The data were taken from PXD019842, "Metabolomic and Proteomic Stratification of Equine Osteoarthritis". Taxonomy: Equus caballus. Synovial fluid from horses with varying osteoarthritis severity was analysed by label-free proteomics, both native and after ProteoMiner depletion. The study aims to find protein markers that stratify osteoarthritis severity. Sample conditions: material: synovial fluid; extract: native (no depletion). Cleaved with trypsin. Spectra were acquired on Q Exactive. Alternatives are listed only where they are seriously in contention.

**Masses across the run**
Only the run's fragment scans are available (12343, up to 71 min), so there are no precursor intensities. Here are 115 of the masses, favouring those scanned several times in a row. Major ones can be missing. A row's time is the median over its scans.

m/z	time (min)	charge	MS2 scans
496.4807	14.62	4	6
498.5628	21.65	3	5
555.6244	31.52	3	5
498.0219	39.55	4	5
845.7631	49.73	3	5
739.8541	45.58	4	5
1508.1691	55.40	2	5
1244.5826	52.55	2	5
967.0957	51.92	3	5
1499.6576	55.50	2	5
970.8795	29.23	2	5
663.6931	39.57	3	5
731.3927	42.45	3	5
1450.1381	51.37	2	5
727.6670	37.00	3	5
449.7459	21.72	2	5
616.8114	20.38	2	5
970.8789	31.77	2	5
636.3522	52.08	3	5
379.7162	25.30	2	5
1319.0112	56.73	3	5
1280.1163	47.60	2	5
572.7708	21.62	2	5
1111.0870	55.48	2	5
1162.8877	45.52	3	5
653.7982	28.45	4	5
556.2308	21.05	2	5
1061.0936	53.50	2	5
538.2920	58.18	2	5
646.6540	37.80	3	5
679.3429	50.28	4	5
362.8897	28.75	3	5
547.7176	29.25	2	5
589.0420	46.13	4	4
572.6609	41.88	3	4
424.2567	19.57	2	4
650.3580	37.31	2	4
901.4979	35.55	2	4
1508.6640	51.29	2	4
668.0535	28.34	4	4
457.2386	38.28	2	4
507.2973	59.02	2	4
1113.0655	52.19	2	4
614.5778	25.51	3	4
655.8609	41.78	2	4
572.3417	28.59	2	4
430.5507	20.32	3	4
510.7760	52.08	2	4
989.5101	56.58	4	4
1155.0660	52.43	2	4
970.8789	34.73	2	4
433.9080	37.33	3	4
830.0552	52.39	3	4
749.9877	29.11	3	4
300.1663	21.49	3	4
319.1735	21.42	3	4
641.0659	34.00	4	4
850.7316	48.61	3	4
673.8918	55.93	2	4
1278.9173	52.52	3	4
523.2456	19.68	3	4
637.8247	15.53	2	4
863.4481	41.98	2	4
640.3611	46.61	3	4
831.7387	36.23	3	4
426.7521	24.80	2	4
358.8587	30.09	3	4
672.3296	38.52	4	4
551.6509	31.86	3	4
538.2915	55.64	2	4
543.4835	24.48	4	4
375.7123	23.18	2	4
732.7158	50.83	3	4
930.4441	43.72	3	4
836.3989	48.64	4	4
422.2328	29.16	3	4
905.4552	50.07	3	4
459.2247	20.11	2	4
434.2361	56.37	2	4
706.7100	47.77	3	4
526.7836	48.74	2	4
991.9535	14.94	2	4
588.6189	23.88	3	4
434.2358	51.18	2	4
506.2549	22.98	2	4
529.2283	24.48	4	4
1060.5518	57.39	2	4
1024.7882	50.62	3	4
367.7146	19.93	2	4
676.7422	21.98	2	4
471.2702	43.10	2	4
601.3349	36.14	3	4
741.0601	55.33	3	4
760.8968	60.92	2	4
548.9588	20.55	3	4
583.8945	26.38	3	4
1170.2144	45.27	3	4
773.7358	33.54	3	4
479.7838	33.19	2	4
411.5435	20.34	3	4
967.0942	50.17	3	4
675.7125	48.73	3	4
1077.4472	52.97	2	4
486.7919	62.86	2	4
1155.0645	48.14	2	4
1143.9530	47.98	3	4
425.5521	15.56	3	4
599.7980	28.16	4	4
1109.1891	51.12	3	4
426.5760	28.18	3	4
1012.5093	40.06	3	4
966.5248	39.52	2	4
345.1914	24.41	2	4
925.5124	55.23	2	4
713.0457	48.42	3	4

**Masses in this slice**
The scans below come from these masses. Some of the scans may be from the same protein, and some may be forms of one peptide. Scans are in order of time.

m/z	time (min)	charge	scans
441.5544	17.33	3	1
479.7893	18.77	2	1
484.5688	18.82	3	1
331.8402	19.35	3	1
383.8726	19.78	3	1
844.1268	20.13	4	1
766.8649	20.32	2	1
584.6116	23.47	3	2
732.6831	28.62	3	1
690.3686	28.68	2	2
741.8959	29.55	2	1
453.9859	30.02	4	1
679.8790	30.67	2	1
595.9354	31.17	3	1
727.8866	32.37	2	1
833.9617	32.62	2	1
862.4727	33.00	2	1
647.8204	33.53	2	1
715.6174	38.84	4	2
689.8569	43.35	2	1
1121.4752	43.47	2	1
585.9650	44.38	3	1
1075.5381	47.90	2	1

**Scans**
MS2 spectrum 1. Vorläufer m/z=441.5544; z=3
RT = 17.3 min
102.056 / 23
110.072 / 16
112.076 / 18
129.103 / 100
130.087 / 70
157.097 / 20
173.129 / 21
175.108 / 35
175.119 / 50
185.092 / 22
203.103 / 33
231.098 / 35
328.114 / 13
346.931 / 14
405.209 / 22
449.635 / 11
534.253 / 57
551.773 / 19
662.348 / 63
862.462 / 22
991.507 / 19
Explained peaks:
  102.056 immonium E
  175.108 a(2)
  175.119 y(1)
  185.092 b(2)-H2O
  203.103 b(2)
  231.098 TE internal
  405.209 y(3)
  534.253 y(4)
  551.773 y(9)-H2O++
  662.348 y(5)
  862.462 y(7)
  991.507 y(8)
Putative peptide: TTEESIKETER (confidence 99%)
Source protein: Guanine deaminase (GDA, A0A9L0RZV4)

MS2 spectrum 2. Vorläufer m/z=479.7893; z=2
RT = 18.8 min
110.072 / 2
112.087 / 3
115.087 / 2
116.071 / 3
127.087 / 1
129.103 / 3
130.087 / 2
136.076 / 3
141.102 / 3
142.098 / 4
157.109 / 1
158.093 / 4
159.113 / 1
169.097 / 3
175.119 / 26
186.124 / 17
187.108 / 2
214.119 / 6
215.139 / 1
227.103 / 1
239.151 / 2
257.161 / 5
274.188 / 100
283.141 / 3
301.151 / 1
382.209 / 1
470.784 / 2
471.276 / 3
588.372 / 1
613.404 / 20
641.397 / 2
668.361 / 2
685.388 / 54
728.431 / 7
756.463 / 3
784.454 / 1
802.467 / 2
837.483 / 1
Explained peaks: no assignments
Putative peptide: unassigned

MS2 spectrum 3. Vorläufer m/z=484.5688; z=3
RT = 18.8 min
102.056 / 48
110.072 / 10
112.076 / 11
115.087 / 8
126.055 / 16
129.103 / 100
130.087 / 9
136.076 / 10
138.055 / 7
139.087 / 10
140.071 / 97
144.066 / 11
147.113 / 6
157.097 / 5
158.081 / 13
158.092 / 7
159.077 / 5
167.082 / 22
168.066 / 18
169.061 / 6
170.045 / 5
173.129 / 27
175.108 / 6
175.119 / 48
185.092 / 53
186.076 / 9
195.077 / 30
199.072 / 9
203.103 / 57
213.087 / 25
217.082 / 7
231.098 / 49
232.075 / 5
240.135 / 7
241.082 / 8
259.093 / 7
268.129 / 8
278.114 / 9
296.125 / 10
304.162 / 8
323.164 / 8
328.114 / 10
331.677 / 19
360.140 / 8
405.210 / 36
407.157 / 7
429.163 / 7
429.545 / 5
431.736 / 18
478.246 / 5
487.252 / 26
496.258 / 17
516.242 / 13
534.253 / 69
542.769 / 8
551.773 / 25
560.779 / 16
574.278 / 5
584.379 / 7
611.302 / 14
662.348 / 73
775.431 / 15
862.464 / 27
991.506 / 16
Relative to scan 1, the neutral mass is about 129.04 Da heavier. Shared peaks include scan 1's y(1), y(3), y(4), y(5), y(7) and y(8).
Explained peaks:
  102.056 a(1)
  158.092 y(1)-NH3
  175.119 y(1)
  199.072 ES-H2O internal
  203.103 a(2)
  213.087 b(2)-H2O
  217.082 ES internal
  231.098 b(2)
  241.082 EE-H2O internal
  259.093 EE internal
  304.162 y(2)
  323.164 y(5)-NH3++
  331.677 y(5)++
  360.140 TEE internal
  405.210 y(3)
  431.736 y(7)++
  487.252 y(8)-H2O++
  496.258 y(8)++
  516.242 y(4)-H2O
  534.253 y(4)
  551.773 y(9)-H2O++
  560.779 y(9)++
  611.302 y(10)++
  662.348 y(5)
  775.431 y(6)
  862.464 y(7)
  991.506 y(8)
Putative peptide: ETTEESIKETER (confidence 99%)
Source protein: Guanine deaminase (GDA, A0A9L0RZV4)

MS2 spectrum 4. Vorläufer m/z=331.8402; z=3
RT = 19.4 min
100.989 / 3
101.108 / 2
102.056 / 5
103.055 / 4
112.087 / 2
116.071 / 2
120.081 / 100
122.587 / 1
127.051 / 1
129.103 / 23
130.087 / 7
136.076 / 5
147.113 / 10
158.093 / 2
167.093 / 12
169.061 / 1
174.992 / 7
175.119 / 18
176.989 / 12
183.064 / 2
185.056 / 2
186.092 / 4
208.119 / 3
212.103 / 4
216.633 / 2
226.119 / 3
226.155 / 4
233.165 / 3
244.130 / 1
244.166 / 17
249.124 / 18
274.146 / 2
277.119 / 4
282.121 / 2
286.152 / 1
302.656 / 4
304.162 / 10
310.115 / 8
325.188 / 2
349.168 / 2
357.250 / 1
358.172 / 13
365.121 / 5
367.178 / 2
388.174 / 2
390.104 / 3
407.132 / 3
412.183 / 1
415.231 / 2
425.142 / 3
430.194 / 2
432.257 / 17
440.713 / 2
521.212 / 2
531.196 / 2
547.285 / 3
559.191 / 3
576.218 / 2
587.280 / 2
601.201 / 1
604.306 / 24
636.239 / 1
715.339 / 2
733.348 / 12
Explained peaks:
  101.108 immonium K
  102.056 immonium E
  112.087 immonium R-NH3
  120.081 immonium F
  158.093 y(1)-NH3
  175.119 y(1)
  208.119 y(3)-NH3++
  216.633 y(3)++
  233.165 a(2)
  244.130 DK internal
  249.124 FE-CO internal
  274.146 y(4)++
  277.119 FE internal
  286.152 y(2)-H2O
  302.656 y(5)++
  304.162 y(2)
  358.172 y(6)-H2O++
  367.178 y(6)++
  415.231 y(3)-NH3
  430.194 EGDK internal
  432.257 y(3)
  440.713 y(7)++
  547.285 y(4)
  587.280 y(5)-NH3
  604.306 y(5)
  715.339 y(6)-H2O
  733.348 y(6)
Putative peptide: LFEGDKER (confidence 99%)
Source protein: Glucose-6-phosphate isomerase (GPI, A0A9L0SXU9)

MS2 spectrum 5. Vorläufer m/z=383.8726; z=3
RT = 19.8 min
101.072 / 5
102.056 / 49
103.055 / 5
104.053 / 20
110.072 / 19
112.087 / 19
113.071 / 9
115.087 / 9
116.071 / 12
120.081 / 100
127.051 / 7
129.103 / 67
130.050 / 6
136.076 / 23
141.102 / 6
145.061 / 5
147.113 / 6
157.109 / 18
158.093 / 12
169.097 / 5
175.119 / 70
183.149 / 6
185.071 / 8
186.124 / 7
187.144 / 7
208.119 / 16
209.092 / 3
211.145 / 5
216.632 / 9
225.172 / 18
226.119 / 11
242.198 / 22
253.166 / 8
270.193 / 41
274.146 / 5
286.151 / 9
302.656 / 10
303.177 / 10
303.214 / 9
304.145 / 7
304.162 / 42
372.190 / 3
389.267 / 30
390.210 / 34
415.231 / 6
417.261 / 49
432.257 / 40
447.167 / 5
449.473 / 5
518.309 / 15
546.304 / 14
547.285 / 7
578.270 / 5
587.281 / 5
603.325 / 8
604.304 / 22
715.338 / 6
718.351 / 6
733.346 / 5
Against scan 4, this peptide measures about 156.10 Da heavier. The peaks in common include that scan's y(2), y(3), y(3)++, y(4), y(4)++, y(5), y(5)++ and y(6).
Explained peaks:
  102.056 immonium E
  112.087 immonium R-NH3
  120.081 immonium F
  157.109 y(1)-H2O
  158.093 y(1)-NH3
  175.119 y(1)
  208.119 y(3)-NH3++
  216.632 y(3)++
  242.198 a(2)
  253.166 b(2)-NH3
  270.193 b(2)
  274.146 y(4)++
  286.151 y(2)-H2O
  302.656 y(5)++
  304.162 y(2)
  389.267 a(3)
  415.231 y(3)-NH3
  417.261 b(3)
  432.257 y(3)
  518.309 a(4)
  546.304 b(4)
  547.285 y(4)
  587.281 y(5)-NH3
  603.325 b(5)
  604.304 y(5)
  715.338 y(6)-H2O
  718.351 b(6)
  733.346 y(6)
Putative peptide: RLFEGDKER (confidence 99%)
Source protein: Glucose-6-phosphate isomerase (GPI, A0A9L0SXU9)

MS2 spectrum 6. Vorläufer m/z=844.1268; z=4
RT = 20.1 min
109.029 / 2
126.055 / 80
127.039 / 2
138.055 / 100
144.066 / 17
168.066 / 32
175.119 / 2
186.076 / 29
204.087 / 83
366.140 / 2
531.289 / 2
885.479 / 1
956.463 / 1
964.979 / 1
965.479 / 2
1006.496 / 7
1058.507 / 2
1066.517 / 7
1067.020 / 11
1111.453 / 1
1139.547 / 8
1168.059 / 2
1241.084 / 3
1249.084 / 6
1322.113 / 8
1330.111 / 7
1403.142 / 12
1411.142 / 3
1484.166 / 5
Explained peaks:
  138.055 oxonium HexNAc fragment
  144.066 oxonium HexNAc fragment
  168.066 oxonium HexNAc-2H2O
  175.119 y(1)
  186.076 oxonium HexNAc-H2O
  204.087 oxonium HexNAc
  366.140 oxonium HexHexNAc
  531.289 b(5)
  885.479 b(8)
  964.979 Y0++
  965.479 Y0++ isotope
  1066.517 Y1++
  1067.020 Y1++ isotope
  1139.547 Y1+Fuc++
  1168.059 Y2++
  1241.084 Y2+Fuc++
  1249.084 Y3++
  1330.111 Y4++
  1411.142 Y5++
Putative peptide: TATTRPKEEQFN(HexNAc4Hex3Fuc1)STYR (confidence 90%)
Source protein: Immunoglobulin heavy constant mu (IGHM, A0A3Q2I9S7)

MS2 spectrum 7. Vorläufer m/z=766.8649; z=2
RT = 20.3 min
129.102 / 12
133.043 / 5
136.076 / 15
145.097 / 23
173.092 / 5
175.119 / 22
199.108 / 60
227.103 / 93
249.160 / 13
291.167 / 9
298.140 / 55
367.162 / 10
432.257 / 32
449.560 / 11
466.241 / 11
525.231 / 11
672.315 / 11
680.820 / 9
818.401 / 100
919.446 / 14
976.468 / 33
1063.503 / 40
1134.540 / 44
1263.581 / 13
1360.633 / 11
Explained peaks:
  145.097 a(2)
  173.092 b(2)
  175.119 y(1)
  199.108 TP internal
  227.103 PE internal
  298.140 APE internal
  432.257 y(4)
  680.820 y(14)++
  818.401 y(8)
  919.446 y(9)
  976.468 y(10)
  1063.503 y(11)
  1134.540 y(12)
  1263.581 y(13)
  1360.633 y(14)
Putative peptide: TAPEASGTPSSDAVSR (confidence 99%)
Source protein: Coronin (CORO1A, F6Q6X3)

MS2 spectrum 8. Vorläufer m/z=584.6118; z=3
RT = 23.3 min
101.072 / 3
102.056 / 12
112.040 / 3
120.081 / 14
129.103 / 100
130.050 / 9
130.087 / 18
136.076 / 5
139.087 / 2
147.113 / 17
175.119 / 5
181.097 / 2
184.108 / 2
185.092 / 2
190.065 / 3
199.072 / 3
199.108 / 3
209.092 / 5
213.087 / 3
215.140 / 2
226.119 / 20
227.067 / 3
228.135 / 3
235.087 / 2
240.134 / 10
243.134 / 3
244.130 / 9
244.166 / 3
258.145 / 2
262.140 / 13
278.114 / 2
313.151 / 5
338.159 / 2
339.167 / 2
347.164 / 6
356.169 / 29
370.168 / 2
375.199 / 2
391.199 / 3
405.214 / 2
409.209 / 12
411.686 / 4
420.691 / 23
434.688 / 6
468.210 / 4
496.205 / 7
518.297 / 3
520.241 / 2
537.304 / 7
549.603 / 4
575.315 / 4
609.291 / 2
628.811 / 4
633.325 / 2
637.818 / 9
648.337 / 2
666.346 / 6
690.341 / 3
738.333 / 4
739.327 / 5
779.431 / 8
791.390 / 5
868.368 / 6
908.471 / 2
Explained peaks:
  101.072 immonium Q
  102.056 immonium E
  129.103 b(2)++
  130.087 y(1)-NH3
  147.113 y(1)
  244.130 y(2)-H2O
  258.145 b(4)++
  262.140 y(2)
Putative peptide: KKEEDWQQMSAQDK picked at isotope +1 (confidence 55%) or another sequence or form (confidence 45%)
Source protein: Zinc finger protein 286A (ZNF286A, A0A9L0R0D2), if the peptide is right

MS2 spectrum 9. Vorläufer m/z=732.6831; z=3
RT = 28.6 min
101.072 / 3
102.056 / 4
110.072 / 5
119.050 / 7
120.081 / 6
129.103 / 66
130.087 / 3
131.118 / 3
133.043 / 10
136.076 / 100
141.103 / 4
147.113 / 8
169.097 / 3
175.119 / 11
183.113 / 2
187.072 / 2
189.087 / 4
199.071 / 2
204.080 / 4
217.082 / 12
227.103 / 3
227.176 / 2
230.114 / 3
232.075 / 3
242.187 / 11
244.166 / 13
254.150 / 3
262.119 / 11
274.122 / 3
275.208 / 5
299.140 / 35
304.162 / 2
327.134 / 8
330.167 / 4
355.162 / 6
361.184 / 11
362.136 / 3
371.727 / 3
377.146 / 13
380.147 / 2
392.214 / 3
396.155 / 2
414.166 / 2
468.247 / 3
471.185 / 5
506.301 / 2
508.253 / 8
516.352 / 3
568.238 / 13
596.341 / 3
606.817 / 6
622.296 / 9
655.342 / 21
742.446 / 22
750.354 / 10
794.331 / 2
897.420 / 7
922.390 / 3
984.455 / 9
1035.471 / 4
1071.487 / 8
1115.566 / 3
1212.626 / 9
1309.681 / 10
Explained peaks:
  101.072 immonium Q
  102.056 immonium E
  129.103 y(1)-H2O
  130.087 y(1)-NH3
  133.043 immonium C(cam)
  136.076 immonium Y
  141.103 AP-CO internal
  147.113 y(1)
  169.097 AP internal
  189.087 SE-CO internal
  199.071 SE-H2O internal
  204.080 C(cam)A-CO internal
  217.082 SE internal
  227.103 PE internal
  232.075 C(cam)A internal
  242.187 LK internal
  274.122 LC(cam) internal
  275.208 y(2)
  299.140 a(2)
  327.134 b(2)
  330.167 SEL internal
  355.162 PEQ internal
  362.136 YSE-H2O internal
  371.727 y(6)++
  380.147 YSE internal
  396.155 b(3)-H2O
  414.166 b(3)
  468.247 PEQL internal
  471.185 PGNSD internal
  516.352 y(4)
  568.238 PPGNSD internal
  596.341 PEQLK internal
  606.817 y(11)++
  655.342 y(12)++
  742.446 y(6)
  1115.566 y(10)
  1212.626 y(11)
  1309.681 y(12)
Putative peptide: YYSELC(cam)APPGNSDPEQLKK (confidence 99%)
Source protein: Phosphoglucomutase 2 (PGM2, A0A3Q2GWI8)

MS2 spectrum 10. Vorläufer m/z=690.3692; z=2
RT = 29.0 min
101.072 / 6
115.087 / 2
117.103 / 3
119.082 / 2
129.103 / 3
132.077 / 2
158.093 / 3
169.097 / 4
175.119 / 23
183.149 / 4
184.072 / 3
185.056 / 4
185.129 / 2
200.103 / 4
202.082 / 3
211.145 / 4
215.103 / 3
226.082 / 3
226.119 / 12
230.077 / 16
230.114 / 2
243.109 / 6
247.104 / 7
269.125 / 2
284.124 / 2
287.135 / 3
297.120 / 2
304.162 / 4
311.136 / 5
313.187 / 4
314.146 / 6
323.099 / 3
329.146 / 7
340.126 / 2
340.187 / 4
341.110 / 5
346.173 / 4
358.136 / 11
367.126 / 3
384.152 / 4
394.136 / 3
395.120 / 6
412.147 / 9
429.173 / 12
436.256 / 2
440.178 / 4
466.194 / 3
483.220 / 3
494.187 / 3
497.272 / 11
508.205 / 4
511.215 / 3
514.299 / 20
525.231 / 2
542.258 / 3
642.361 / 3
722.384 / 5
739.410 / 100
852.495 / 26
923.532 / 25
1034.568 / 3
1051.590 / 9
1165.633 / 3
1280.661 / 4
Explained peaks:
  101.072 immonium Q
  158.093 y(1)-NH3
  175.119 y(1)
  183.149 LP-CO internal
  185.129 AL internal
  200.103 QA internal
  202.082 N(deam)N-CO internal
  211.145 LP internal
  215.103 b(2)
  226.119 PQ internal
  230.077 N(deam)N internal
  243.109 NQ internal
  287.135 y(2)-NH3
  304.162 y(2)
  311.136 b(3)-H2O
  313.187 QAL internal
  314.146 NQA internal
  329.146 b(3)
  340.187 PIE internal
  358.136 N(deam)NQ internal
  429.173 N(deam)NQA internal
  436.256 LPQP internal
  440.178 b(4)-NH3
  497.272 y(4)-NH3
  511.215 b(5)-NH3
  514.299 y(4)
  642.361 y(5)
  722.384 y(6)-NH3
  739.410 y(6)
  852.495 y(7)
  923.532 y(8)
  1034.568 y(9)-NH3
  1051.590 y(9)
  1165.633 y(10)
  1280.661 y(11)
Putative peptide: VN(deam)NQALPQPIER (confidence 99%)
Source protein: Immunoglobulin heavy constant mu (IGHM, A0A3Q2I9S7)

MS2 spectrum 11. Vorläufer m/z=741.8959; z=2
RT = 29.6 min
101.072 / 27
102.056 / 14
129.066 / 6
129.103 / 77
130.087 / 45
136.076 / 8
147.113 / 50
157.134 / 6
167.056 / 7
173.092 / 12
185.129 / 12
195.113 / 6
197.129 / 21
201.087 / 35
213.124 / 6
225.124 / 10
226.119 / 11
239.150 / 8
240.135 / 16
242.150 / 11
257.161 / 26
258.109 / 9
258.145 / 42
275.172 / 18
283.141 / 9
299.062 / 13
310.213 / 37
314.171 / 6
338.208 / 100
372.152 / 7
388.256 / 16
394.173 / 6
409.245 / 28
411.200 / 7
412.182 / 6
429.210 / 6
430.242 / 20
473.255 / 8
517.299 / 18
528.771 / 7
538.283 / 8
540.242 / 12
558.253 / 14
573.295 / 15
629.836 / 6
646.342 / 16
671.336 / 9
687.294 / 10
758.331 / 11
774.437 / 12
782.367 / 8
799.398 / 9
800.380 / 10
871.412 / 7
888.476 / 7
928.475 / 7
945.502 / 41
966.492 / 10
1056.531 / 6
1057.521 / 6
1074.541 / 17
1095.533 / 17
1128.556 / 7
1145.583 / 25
Explained peaks:
  101.072 immonium Q
  102.056 immonium E
  129.103 y(1)-H2O
  130.087 y(1)-NH3
  147.113 y(1)
  157.134 IA-CO internal
  173.092 AE-CO internal
  185.129 IA internal
  197.129 a(2)
  201.087 AE internal
  225.124 b(2)
  242.150 LQ internal
  257.161 y(2)-H2O
  258.109 AEG internal
  258.145 y(2)-NH3
  275.172 y(2)
  310.213 a(3)
  314.171 IAE internal
  338.208 b(3)
  372.152 AEGN internal
  388.256 y(3)
  409.245 b(4)
  429.210 EGNK internal
  473.255 y(8)++
  517.299 y(4)
  528.771 y(9)-H2O++
  538.283 b(5)
  573.295 y(10)++
  629.836 y(11)++
  646.342 y(5)
  774.437 y(6)
  888.476 y(7)
  928.475 y(8)-NH3
  945.502 y(8)
  966.492 b(9)
  1056.531 y(9)-H2O
  1057.521 y(9)-NH3
  1074.541 y(9)
  1095.533 b(10)
  1128.556 y(10)-NH3
  1145.583 y(10)
Putative peptide: (pyro)-QLIAEGNKEELQK (confidence 99%)
Source protein: Phosphoglucomutase 2 (PGM2, A0A3Q2GWI8)

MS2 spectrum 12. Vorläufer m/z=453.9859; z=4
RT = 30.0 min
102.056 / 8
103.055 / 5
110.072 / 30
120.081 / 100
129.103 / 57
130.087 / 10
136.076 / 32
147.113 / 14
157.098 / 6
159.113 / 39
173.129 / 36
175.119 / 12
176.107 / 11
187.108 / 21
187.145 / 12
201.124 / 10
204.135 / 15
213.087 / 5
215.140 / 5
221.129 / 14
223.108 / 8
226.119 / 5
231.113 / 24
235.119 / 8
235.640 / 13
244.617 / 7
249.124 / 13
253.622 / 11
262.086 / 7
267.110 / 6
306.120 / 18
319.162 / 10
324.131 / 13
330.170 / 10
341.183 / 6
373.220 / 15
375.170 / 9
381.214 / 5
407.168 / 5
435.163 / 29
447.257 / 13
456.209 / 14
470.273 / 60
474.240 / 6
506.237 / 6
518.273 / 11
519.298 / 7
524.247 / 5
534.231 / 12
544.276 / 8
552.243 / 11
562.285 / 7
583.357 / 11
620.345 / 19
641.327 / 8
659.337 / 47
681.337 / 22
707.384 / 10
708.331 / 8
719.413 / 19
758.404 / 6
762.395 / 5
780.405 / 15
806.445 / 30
Explained peaks:
  102.056 a(1)
  110.072 immonium H
  120.081 immonium F
  129.103 y(1)-H2O
  130.087 y(1)-NH3
  147.113 y(1)
  187.108 y(2)-NH3
  204.135 y(2)
  306.120 b(3)-H2O
  319.162 y(3)
  324.131 b(3)
  330.170 y(6)++
  341.183 PDK internal
  435.163 b(4)-H2O
  447.257 y(4)
  456.209 PDKD internal
  524.247 a(5)
  534.231 b(5)-H2O
  544.276 y(5)-H2O
  552.243 b(5)
  562.285 y(5)
  641.327 y(6)-H2O
  659.337 y(6)
  708.331 b(7)
  758.404 y(7)
Putative peptide: EGHEVVGVFTVPDKDGK (confidence 99%)
Source protein: 10-formyltetrahydrofolate dehydrogenase (ALDH1L1, H9H007)
Apparently also in the isolation window: HPPSVYVLPPTR (3+), giving y(1) 175.119, b(2) 235.119, y(3) 373.220, y(4) 470.273, b(5) 518.273, y(5) 583.357, b(6) 681.337, b(7) 780.405

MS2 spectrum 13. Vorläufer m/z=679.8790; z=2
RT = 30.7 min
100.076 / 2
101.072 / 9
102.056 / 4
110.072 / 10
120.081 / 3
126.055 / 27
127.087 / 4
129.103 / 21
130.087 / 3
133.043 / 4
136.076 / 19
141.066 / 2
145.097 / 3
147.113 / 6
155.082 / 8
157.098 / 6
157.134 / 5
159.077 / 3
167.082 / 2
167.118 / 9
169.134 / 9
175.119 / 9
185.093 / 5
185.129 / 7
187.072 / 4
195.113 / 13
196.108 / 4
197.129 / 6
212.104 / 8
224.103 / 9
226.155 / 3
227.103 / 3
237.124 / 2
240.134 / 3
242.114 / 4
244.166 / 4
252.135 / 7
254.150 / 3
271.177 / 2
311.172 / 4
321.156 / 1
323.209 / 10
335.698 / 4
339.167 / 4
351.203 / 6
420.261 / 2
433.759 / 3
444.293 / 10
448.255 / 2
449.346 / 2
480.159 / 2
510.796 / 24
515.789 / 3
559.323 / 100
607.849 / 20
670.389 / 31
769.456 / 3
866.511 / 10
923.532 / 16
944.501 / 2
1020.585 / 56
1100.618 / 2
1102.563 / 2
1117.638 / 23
Explained peaks:
  102.056 immonium E
  127.087 PG-CO internal
  129.103 GV-CO internal
  155.082 PG internal
  157.098 GV internal
  159.077 EG-CO internal
  167.082 SP-H2O internal
  167.118 PP-CO internal
  169.134 PV-CO internal
  175.119 y(1)
  185.093 SP internal
  187.072 EG internal
  195.113 PP internal
  197.129 PV internal
  224.103 b(3)-H2O
  227.103 PE internal
  242.114 b(3)
  252.135 PPG internal
  254.150 GPV internal
  271.177 y(2)-NH3
  311.172 a(4)
  321.156 b(4)-H2O
  339.167 b(4)
  351.203 PGPV internal
  433.759 y(8)++
  444.293 y(4)
  448.255 PPGPV internal
  510.796 y(10)++
  559.323 y(11)++
  607.849 y(12)++
  670.389 y(6)
  769.456 y(7)
  866.511 y(8)
  923.532 y(9)
  1020.585 y(10)
  1100.618 y(11)-NH3
  1117.638 y(11)
Putative peptide: GSPPPGPVPEGVIR (confidence 99%)
Source protein: Glutathione S-transferase omega (GSTO1, A0A5F5PNA8)

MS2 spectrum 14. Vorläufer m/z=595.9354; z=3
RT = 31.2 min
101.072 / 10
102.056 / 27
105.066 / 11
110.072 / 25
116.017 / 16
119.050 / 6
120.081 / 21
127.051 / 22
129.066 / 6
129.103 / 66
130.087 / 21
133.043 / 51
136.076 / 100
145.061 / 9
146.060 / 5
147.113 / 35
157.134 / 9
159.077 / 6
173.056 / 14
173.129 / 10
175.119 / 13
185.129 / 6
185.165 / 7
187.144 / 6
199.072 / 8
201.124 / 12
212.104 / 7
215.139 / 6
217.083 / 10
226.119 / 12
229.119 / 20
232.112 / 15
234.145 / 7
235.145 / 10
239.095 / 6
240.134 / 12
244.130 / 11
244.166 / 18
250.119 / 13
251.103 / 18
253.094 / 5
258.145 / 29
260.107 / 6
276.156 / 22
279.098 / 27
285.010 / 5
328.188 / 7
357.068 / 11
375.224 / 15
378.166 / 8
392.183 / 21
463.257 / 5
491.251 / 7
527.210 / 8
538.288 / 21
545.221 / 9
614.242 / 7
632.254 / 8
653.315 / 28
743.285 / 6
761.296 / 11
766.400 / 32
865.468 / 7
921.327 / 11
Explained peaks:
  102.056 immonium E
  129.103 y(1)-H2O
  130.087 y(1)-NH3
  133.043 immonium C(cam)
  136.076 immonium Y
  145.061 a(2)
  147.113 y(1)
  173.056 b(2)
  258.145 y(2)-H2O
  276.156 y(2)
  328.188 VID internal
  375.224 y(3)
  378.166 DYV internal
  392.183 IDY internal
  491.251 VIDY internal
  527.210 b(5)-H2O
  538.288 y(4)
  545.221 b(5)
  614.242 b(6)-H2O
  632.254 b(6)
  653.315 y(5)
  743.285 b(7)-H2O
  761.296 b(7)
  766.400 y(6)
  865.468 y(7)
  921.327 b(8)
Putative peptide: GDDKESEC(cam)VIDYVEK (confidence 99%)
Source protein: 10-formyltetrahydrofolate dehydrogenase (ALDH1L1, H9H007)

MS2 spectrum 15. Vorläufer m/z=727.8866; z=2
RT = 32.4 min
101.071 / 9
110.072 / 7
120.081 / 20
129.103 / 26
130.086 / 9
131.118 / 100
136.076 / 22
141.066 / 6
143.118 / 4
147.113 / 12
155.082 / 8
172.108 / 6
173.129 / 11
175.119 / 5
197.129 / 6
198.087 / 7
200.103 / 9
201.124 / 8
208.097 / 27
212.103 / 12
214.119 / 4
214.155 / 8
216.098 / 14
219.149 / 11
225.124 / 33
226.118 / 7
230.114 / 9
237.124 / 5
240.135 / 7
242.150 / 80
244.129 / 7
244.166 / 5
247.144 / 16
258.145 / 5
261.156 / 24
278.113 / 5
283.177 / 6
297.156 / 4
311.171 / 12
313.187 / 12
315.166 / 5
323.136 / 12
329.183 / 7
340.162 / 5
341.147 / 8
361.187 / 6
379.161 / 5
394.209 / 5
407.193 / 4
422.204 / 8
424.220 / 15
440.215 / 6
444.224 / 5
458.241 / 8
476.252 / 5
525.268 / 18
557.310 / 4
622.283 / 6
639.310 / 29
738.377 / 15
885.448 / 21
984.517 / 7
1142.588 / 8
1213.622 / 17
Explained peaks:
  101.071 immonium Q
  120.081 immonium F
  129.103 y(1)-H2O
  130.086 y(1)-NH3
  136.076 immonium Y
  147.113 y(1)
  172.108 QA-CO internal
  173.129 TV-CO internal
  198.087 NT-H2O internal
  200.103 QA internal
  201.124 TV internal
  212.103 AGT-H2O internal
  214.119 VN internal
  214.155 a(2)
  216.098 NT internal
  219.149 VF-CO internal
  225.124 b(2)-NH3
  230.114 AGT internal
  240.135 GTV-H2O internal
  242.150 b(2)
  244.129 y(2)-NH3
  247.144 VF internal
  258.145 GTV internal
  261.156 y(2)
  278.113 YN internal
  297.156 VNT-H2O internal
  313.187 b(3)
  315.166 VNT internal
  329.183 AGTV internal
  361.187 FVN internal
  379.161 NTY internal
  407.193 y(3)-NH3
  424.220 y(3)
  525.268 y(4)
  622.283 y(5)-NH3
  639.310 y(5)
  738.377 y(6)
  885.448 y(7)
  984.517 y(8)
  1142.588 y(10)
  1213.622 y(11)
Putative peptide: LQAGTVFVNTYNK (confidence 99%)
Source protein: 10-formyltetrahydrofolate dehydrogenase (ALDH1L1, H9H007)

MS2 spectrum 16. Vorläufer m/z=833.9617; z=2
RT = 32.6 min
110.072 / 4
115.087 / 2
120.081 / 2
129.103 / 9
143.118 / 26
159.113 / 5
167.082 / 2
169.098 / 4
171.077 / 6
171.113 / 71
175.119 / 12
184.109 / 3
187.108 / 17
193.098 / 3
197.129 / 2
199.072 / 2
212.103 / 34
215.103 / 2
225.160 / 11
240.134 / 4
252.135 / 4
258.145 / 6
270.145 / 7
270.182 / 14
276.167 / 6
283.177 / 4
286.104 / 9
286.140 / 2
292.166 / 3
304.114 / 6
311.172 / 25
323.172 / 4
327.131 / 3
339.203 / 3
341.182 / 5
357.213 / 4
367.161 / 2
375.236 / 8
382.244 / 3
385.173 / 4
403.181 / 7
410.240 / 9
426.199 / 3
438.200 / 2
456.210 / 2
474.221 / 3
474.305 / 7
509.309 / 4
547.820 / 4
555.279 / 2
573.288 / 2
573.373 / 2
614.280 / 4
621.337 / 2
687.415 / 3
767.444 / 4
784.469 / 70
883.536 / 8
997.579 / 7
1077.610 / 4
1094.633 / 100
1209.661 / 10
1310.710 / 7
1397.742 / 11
Explained peaks:
  143.118 a(2)
  159.113 VS-CO internal
  169.098 VS-H2O internal
  171.113 b(2)
  175.119 y(1)
  184.109 PN-CO internal
  187.108 VS internal
  197.129 VP internal
  212.103 PN internal
  240.134 AVS-H2O internal
  258.145 AVS internal
  270.182 b(3)
  276.167 y(2)
  286.104 STD-H2O internal
  304.114 STD internal
  311.172 PNV internal
  327.131 DPN internal
  339.203 b(4)-H2O
  357.213 b(4)
  375.236 y(3)
  403.181 VSTD internal
  410.240 VPNV internal
  426.199 DPNV internal
  474.305 y(4)
  509.309 PNVVV internal
  547.820 y(10)++
  555.279 b(6)-H2O
  573.288 b(6)
  573.373 y(5)
  621.337 PNVPNV internal
  687.415 y(6)
  767.444 y(7)-NH3
  784.469 y(7)
  883.536 y(8)
  997.579 y(9)
  1077.610 y(10)-NH3
  1094.633 y(10)
  1209.661 y(11)
  1310.710 y(12)
  1397.742 y(13)
Putative peptide: VAVSTDPNVPNVVVTR (confidence 99%)
Source protein: Rho GDP-dissociation inhibitor 1 (ARHGDIA, F6W039)

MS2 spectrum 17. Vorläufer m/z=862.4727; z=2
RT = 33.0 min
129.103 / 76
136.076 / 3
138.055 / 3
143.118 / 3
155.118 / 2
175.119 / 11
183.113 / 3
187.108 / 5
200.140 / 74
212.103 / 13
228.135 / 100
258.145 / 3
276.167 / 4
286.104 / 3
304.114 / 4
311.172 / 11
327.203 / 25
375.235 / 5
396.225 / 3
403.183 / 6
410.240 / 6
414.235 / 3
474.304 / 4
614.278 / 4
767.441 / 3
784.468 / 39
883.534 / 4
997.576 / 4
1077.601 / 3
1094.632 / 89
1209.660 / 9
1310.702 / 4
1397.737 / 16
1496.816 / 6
Against scan 16, the neutral mass is about 57.02 Da heavier. Shared peaks include scan 16's y(4), y(7), y(8), y(9), y(10), y(11), y(12) and y(13). Moved by the same mass: that scan's b(2) to 228.135, b(3) to 327.203, b(4) to 414.235.
Explained peaks:
  129.103 a(1)
  175.119 y(1)
  187.108 VS internal
  200.140 a(2)
  212.103 PN internal
  228.135 b(2)
  258.145 AVS internal
  276.167 y(2)
  286.104 STD-H2O internal
  304.114 STD internal
  311.172 PNV internal
  327.203 b(3)
  375.235 y(3)
  396.225 b(4)-H2O
  403.183 VSTD internal
  410.240 VPNV internal
  414.235 b(4)
  474.304 y(4)
  767.441 y(7)-NH3
  784.468 y(7)
  883.534 y(8)
  997.576 y(9)
  1077.601 y(10)-NH3
  1094.632 y(10)
  1209.660 y(11)
  1310.702 y(12)
  1397.737 y(13)
  1496.816 y(14)
Putative peptide: (cam)-VAVSTDPNVPNVVVTR (confidence 70%) or another sequence or form (confidence 30%)
Source protein: Rho GDP-dissociation inhibitor 1 (ARHGDIA, F6W039), if the peptide is right

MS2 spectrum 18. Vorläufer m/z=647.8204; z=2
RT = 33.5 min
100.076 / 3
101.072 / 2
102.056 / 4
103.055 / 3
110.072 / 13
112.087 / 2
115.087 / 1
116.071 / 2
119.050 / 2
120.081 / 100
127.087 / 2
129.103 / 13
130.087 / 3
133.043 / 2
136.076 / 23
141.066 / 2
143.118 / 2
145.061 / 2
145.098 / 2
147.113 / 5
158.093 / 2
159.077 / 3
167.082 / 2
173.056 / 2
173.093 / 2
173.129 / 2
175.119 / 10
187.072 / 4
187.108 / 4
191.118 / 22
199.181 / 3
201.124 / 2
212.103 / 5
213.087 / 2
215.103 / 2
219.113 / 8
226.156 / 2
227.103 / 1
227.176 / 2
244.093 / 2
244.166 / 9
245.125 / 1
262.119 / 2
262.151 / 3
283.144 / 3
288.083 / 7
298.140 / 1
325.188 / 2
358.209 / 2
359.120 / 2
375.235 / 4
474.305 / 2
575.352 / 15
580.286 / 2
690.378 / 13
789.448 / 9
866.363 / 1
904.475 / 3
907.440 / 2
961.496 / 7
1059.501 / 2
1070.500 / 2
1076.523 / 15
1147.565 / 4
Explained peaks:
  112.087 immonium R-NH3
  120.081 immonium F
  145.061 N(deam)G-CO internal
  158.093 y(1)-NH3
  159.077 AN(deam)-CO internal
  173.056 N(deam)G internal
  173.129 TV-CO internal
  175.119 y(1)
  187.072 AN(deam) internal
  187.108 DV-CO internal
  191.118 a(2)
  201.124 TV internal
  215.103 DV internal
  219.113 b(2)
  244.093 AN(deam)G internal
  245.125 y(2)-NH3
  262.151 y(2)
  288.083 N(deam)GD internal
  358.209 y(3)-NH3
  359.120 AN(deam)GD internal
  375.235 y(3)
  474.305 y(4)
  575.352 y(5)
  690.378 y(6)
  789.448 y(7)
  904.475 y(8)
  961.496 y(9)
  1059.501 y(10)-NH3
  1076.523 y(10)
  1147.565 y(11)
Putative peptide: FAN(deam)GDVDTVLSR (confidence 99%)
Source protein: 10-formyltetrahydrofolate dehydrogenase (ALDH1L1, H9H007)

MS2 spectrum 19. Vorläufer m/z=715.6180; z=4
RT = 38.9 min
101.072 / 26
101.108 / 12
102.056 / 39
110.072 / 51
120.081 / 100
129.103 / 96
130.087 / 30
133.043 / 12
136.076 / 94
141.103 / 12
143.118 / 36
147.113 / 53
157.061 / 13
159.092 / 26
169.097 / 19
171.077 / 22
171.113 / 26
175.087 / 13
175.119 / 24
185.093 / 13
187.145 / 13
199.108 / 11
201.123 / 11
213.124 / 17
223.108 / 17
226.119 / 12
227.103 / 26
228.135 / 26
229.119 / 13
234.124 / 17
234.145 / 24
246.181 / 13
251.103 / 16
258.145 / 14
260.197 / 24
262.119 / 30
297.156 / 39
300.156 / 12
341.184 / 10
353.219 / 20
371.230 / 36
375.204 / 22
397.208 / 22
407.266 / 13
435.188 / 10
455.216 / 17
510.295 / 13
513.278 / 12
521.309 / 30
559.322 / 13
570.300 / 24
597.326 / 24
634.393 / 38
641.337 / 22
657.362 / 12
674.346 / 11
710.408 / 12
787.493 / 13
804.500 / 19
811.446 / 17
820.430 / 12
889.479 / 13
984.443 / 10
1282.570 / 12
Explained peaks:
  101.108 a(1)
  102.056 immonium E
  110.072 immonium H
  120.081 immonium F
  129.103 y(1)-H2O
  130.087 y(1)-NH3
  147.113 y(1)
  258.145 SAV internal
  260.197 y(2)
  353.219 b(3)-H2O
  371.230 b(3)
  375.204 INF internal
  407.266 y(3)
  455.216 PELD internal
  510.295 y(9)++
  521.309 y(4)
  597.326 b(5)
  634.393 y(5)
  710.408 b(6)
  804.500 y(7)
Putative peptide: KIEPELDGSSAVTSHDSSTNGLINFIK (confidence 90%)
Source protein: Glucose-6-phosphate isomerase (GPI, A0A9L0SXU9)

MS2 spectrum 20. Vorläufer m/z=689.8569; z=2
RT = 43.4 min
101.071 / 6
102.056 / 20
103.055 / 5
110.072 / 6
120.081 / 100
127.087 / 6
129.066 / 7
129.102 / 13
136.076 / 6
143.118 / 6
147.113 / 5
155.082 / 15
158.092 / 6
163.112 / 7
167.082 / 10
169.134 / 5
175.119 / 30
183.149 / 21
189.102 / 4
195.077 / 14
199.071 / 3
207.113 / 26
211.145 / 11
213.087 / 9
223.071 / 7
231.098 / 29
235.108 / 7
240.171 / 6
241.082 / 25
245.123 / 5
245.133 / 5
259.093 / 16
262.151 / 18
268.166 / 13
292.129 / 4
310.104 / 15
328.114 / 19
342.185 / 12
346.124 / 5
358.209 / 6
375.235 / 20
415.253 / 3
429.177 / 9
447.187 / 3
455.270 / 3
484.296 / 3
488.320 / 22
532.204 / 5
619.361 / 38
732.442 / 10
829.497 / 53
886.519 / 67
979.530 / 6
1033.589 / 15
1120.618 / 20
Explained peaks:
  102.056 a(1)
  120.081 immonium F
  127.087 GP-CO internal
  155.082 GP internal
  158.092 y(1)-NH3
  175.119 y(1)
  183.149 PI-CO internal
  207.113 SF-CO internal
  211.145 PI internal
  231.098 a(2)
  235.108 SF internal
  241.082 b(2)-H2O
  245.123 y(2)-NH3
  245.133 IM internal
  259.093 b(2)
  262.151 y(2)
  268.166 GPI internal
  292.129 SFG internal
  328.114 b(3)-H2O
  342.185 PIM internal
  346.124 b(3)
  358.209 y(3)-NH3
  375.235 y(3)
  415.253 y(7)++
  455.270 PIMI internal
  488.320 y(4)
  532.204 b(5)-H2O
  619.361 y(5)
  732.442 y(6)
  829.497 y(7)
  886.519 y(8)
  1033.589 y(9)
  1120.618 y(10)
Putative peptide: EESFGPIMIISR (confidence 99%)
Source protein: 10-formyltetrahydrofolate dehydrogenase (ALDH1L1, H9H007)

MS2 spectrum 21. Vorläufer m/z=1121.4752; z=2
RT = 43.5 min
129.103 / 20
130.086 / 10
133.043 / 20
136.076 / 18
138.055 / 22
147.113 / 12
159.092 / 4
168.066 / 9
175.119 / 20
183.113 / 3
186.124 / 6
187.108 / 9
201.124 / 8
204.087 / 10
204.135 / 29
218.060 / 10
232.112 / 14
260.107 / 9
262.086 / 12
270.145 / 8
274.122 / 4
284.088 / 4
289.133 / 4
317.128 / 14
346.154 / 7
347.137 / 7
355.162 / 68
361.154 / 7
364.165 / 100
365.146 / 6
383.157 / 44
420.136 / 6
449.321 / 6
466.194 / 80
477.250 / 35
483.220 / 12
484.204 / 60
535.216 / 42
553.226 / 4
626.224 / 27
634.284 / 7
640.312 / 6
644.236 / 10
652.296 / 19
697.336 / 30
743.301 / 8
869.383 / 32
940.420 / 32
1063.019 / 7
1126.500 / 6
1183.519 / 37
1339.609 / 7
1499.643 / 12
Explained peaks:
  129.103 y(1)-H2O
  130.086 y(1)-NH3
  133.043 immonium C(cam)
  136.076 immonium Y
  147.113 y(1)
  159.092 immonium W
  183.113 VT-H2O internal
  186.124 y(2)-H2O
  187.108 y(2)-NH3
  201.124 VT internal
  204.135 y(2)
  218.060 C(cam)G internal
  232.112 C(cam)V-CO internal
  260.107 C(cam)V internal
  262.086 TC(cam) internal
  274.122 IC(cam) internal
  284.088 b(3)
  317.128 VC(cam)G internal
  346.154 y(3)-H2O
  347.137 y(3)-NH3
  355.162 a(4)
  361.154 VTC(cam) internal
  364.165 y(3)
  365.146 b(4)-H2O
  383.157 b(4)
  420.136 C(cam)VC(cam) internal
  466.194 b(5)-H2O
  477.250 y(4)
  484.204 b(5)
  626.224 b(6)-H2O
  640.312 y(5)
  644.236 b(6)
  697.336 y(6)
  743.301 b(7)
  869.383 y(8)
  940.420 y(9)
  1126.500 y(10)
  1183.519 y(11)
  1339.609 y(13)
  1499.643 y(14)
Putative peptide: (pyro)-QGDVTC(cam)VC(cam)GVGWAGDGYIC(cam)GK (confidence 99%)
Source protein: Thrombospondin-4 (THBS4, F7E0P3)

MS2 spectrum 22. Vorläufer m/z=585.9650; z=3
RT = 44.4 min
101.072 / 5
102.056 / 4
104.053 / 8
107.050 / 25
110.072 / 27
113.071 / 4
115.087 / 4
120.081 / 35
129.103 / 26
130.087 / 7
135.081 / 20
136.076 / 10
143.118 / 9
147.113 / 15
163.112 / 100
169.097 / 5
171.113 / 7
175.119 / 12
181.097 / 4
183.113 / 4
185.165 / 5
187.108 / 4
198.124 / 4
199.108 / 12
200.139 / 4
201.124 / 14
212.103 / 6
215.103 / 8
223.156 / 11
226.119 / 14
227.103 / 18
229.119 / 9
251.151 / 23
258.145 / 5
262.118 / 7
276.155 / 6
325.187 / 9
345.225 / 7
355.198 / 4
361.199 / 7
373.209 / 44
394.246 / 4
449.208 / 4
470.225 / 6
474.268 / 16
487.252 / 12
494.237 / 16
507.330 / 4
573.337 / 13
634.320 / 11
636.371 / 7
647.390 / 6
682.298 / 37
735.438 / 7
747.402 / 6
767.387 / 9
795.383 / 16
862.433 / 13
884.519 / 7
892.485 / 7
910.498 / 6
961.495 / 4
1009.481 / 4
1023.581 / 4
Explained peaks:
  101.072 immonium Q
  102.056 immonium E
  104.053 immonium M
  110.072 immonium H
  120.081 immonium F
  129.103 y(1)-H2O
  130.087 y(1)-NH3
  143.118 GL-CO internal
  147.113 y(1)
  171.113 GL internal
  187.108 y(3)++
  199.108 PE-CO internal
  201.124 DL-CO internal
  212.103 NP internal
  215.103 VD internal
  223.156 a(2)
  227.103 PE internal
  229.119 DL internal
  251.151 b(2)
  258.145 y(2)-H2O
  262.118 FN internal
  276.155 y(2)
  355.198 y(3)-H2O
  361.199 b(3)-H2O
  373.209 y(3)
  470.225 y(4)-NH3
  487.252 y(4)
  494.237 b(4)
  634.320 y(5)
  682.298 b(6)
  747.402 y(6)
  767.387 a(7)
  795.383 b(7)
  862.433 y(7)
  961.495 y(8)
  1009.481 b(9)
Putative peptide: HLQDMGLVDLFNPEK (confidence 99%)
Source protein: Antithrombin-III (SERPINC1, A0A9L0S3J2)

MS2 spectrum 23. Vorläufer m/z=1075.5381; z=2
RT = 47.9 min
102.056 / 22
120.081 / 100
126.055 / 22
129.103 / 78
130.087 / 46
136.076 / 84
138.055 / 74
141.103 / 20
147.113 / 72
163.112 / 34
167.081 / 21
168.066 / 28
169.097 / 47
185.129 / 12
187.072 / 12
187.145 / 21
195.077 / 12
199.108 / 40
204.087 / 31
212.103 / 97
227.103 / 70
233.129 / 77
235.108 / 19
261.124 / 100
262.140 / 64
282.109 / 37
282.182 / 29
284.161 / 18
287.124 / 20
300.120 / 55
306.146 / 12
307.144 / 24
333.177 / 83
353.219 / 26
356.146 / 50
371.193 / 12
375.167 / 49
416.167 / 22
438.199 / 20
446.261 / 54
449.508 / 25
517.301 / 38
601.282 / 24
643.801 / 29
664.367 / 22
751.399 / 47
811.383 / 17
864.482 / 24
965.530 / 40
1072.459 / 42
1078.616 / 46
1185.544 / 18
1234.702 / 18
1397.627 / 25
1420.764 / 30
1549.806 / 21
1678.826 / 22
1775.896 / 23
Explained peaks:
  102.056 immonium E
  120.081 immonium F
  129.103 y(1)-H2O
  130.087 y(1)-NH3
  136.076 immonium Y
  147.113 y(1)
  185.129 AL internal
  187.072 EG internal
  199.108 PE-CO internal
  212.103 PN internal
  227.103 PE internal
  233.129 a(2)
  235.108 SF internal
  261.124 b(2)
  262.140 y(2)
  306.146 SFA internal
  333.177 y(3)
  356.146 PEE internal
  371.193 ALAD internal
  375.167 b(3)
  438.199 PNPE internal
  446.261 y(4)
  517.301 y(5)
  664.367 y(6)
  751.399 y(7)
  864.482 y(8)
  965.530 y(9)
  1072.459 b(10)
  1078.616 y(10)
  1185.544 b(11)
  1234.702 y(12)
  1420.764 y(14)
  1549.806 y(15)
  1775.896 y(17)
Putative peptide: YPNPEEGEGVLTLSFALADK (confidence 99%)
Source protein: Phosphoglucomutase 2 (PGM2, A0A3Q2GWI8)

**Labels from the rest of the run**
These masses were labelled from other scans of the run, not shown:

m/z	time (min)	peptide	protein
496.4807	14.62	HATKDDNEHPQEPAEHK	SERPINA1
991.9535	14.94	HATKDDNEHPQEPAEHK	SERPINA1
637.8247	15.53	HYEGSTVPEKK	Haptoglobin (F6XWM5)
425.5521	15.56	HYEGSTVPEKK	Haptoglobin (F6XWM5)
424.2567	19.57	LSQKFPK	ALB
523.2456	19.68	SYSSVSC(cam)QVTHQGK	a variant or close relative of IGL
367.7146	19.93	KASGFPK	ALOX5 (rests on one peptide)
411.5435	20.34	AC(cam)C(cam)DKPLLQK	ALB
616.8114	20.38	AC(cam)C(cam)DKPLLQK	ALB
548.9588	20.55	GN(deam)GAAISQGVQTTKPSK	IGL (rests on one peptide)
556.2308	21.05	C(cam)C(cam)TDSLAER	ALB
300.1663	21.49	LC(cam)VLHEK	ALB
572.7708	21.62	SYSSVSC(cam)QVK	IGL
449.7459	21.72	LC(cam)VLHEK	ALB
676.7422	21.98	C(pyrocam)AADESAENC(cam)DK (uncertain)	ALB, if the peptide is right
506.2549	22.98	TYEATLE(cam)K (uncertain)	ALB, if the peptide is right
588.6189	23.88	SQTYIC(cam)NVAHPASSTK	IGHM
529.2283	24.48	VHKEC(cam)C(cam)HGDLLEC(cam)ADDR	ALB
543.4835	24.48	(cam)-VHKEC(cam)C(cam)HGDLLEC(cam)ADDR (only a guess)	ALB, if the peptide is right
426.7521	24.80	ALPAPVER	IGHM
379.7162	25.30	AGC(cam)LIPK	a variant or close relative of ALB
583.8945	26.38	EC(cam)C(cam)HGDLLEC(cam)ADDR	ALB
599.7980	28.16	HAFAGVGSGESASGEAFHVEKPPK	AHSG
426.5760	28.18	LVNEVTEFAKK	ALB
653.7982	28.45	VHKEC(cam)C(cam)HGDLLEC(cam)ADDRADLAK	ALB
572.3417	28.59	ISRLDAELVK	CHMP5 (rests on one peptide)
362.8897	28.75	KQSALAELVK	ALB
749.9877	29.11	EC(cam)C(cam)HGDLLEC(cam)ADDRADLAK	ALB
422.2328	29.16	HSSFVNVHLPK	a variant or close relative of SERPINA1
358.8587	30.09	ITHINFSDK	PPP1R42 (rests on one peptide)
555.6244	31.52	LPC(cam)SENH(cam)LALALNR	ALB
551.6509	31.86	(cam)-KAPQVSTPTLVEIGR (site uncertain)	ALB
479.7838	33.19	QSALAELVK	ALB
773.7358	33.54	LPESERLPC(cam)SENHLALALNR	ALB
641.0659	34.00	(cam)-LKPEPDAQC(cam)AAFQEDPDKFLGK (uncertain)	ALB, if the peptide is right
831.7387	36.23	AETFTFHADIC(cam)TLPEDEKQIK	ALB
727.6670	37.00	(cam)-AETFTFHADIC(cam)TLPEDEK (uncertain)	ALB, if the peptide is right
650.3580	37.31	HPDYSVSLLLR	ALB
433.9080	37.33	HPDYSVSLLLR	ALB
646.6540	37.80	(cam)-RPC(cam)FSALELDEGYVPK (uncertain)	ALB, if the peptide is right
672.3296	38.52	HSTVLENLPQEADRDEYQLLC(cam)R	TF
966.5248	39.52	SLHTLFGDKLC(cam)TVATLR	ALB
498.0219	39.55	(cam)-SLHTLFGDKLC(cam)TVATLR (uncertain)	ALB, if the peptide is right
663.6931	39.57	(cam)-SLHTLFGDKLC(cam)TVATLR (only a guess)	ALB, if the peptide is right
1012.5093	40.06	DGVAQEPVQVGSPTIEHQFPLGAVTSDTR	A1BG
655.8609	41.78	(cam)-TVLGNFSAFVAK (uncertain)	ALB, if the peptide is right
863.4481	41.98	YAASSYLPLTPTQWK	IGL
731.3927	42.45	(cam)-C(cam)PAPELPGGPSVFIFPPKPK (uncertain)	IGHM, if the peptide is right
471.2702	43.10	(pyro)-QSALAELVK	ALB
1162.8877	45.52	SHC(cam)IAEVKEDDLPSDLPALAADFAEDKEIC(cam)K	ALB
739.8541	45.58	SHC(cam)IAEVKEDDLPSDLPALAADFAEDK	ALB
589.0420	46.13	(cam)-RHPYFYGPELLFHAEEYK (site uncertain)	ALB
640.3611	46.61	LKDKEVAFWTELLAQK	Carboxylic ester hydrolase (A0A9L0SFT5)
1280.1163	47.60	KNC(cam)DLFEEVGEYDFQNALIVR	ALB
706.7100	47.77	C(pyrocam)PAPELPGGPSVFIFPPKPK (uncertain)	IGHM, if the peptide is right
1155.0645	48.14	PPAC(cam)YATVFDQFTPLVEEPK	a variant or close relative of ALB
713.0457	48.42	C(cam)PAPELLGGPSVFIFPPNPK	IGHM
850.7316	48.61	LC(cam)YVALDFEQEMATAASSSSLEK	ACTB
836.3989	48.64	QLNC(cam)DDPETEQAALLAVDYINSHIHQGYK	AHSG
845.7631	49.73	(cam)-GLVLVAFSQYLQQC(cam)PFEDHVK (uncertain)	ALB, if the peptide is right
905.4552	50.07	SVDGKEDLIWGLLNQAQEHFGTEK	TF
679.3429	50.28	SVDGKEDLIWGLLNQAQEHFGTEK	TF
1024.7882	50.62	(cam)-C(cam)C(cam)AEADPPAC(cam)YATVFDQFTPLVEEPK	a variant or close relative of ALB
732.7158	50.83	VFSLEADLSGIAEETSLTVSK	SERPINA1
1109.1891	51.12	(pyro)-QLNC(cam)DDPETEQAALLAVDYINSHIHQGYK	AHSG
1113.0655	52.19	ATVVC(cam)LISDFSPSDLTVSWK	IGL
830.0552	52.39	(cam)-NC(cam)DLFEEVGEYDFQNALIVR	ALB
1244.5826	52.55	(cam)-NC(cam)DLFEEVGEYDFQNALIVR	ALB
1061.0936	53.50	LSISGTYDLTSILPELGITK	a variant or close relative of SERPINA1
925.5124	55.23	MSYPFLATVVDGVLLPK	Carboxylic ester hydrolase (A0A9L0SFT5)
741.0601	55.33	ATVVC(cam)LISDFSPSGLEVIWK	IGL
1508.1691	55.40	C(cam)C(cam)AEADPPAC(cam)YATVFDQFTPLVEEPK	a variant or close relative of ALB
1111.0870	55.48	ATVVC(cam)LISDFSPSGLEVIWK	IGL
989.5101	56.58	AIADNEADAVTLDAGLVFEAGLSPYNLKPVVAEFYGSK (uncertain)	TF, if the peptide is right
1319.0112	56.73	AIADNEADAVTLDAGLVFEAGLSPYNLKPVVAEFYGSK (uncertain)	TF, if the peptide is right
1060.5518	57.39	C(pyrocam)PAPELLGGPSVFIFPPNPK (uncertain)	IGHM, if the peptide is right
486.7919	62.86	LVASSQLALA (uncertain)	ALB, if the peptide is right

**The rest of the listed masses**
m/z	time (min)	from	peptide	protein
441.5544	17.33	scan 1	TTEESIKETER	GDA
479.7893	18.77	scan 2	unknown	-
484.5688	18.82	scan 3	ETTEESIKETER	GDA
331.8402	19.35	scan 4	LFEGDKER	GPI
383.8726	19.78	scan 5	RLFEGDKER	GPI
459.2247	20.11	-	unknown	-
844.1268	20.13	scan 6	TATTRPKEEQFN(HexNAc4Hex3Fuc1)STYR	IGHM
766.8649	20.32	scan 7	TAPEASGTPSSDAVSR	CORO1A
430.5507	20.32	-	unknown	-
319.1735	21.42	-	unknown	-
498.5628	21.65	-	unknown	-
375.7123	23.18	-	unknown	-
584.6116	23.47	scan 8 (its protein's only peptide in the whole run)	KKEEDWQQMSAQDK picked at isotope +1 (uncertain)	ZNF286A, if the peptide is right (rests on one peptide)
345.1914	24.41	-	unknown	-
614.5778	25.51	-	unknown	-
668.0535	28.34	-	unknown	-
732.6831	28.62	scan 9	YYSELC(cam)APPGNSDPEQLKK	PGM2
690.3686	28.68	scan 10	VN(deam)NQALPQPIER	IGHM
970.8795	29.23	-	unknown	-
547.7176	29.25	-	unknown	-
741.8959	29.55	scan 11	(pyro)-QLIAEGNKEELQK	PGM2
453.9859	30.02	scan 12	EGHEVVGVFTVPDKDGK	ALDH1L1
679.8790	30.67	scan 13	GSPPPGPVPEGVIR	GSTO1
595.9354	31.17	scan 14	GDDKESEC(cam)VIDYVEK	ALDH1L1
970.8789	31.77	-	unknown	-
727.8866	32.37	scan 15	LQAGTVFVNTYNK	ALDH1L1
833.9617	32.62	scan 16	VAVSTDPNVPNVVVTR	ARHGDIA
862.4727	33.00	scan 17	(cam)-VAVSTDPNVPNVVVTR (uncertain)	ARHGDIA, if the peptide is right
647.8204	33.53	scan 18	FAN(deam)GDVDTVLSR	ALDH1L1
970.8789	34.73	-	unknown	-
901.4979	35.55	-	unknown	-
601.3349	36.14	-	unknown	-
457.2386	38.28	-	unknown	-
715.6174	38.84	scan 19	KIEPELDGSSAVTSHDSSTNGLINFIK	GPI
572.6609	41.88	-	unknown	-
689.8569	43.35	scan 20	EESFGPIMIISR	ALDH1L1
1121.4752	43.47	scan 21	(pyro)-QGDVTC(cam)VC(cam)GVGWAGDGYIC(cam)GK	THBS4
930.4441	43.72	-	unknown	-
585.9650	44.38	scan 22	HLQDMGLVDLFNPEK	SERPINC1
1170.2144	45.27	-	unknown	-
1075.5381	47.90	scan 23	YPNPEEGEGVLTLSFALADK	PGM2
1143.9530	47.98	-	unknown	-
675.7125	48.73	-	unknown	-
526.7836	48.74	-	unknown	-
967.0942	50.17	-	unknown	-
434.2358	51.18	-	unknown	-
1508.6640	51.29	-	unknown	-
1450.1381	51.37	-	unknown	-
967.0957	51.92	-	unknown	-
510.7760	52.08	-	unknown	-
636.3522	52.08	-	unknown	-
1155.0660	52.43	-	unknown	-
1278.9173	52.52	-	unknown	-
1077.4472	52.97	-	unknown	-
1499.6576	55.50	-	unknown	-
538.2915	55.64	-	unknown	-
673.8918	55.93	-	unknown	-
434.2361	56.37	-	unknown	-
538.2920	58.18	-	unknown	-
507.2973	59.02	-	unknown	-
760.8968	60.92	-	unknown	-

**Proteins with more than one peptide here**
- Scans 1 and 3: 2 peptides of Guanine deaminase (GDA, A0A9L0RZV4). These scans cover residues 182-193 of its 465 residues.
- Scans 4, 5 and 19: 3 peptides of Glucose-6-phosphate isomerase (GPI, A0A9L0SXU9). These scans cover residues 116-124 and 612-638 of its 646 residues.
- Scans 6 and 10: 2 peptides of Immunoglobulin heavy constant mu (IGHM, A0A3Q2I9S7). These scans cover residues 202-217 and 239-250 of its 453 residues.
- Scans 9, 11 and 23: 3 peptides of Phosphoglucomutase 2 (PGM2, A0A3Q2GWI8). These scans cover residues 44-56, 300-319 and 575-593 of its 619 residues.
- Scans 12, 14, 15, 18 and 20: 5 peptides of 10-formyltetrahydrofolate dehydrogenase (ALDH1L1, H9H007). These scans cover residues 22-38, 409-423, 815-838 and 865-877 of its 914 residues.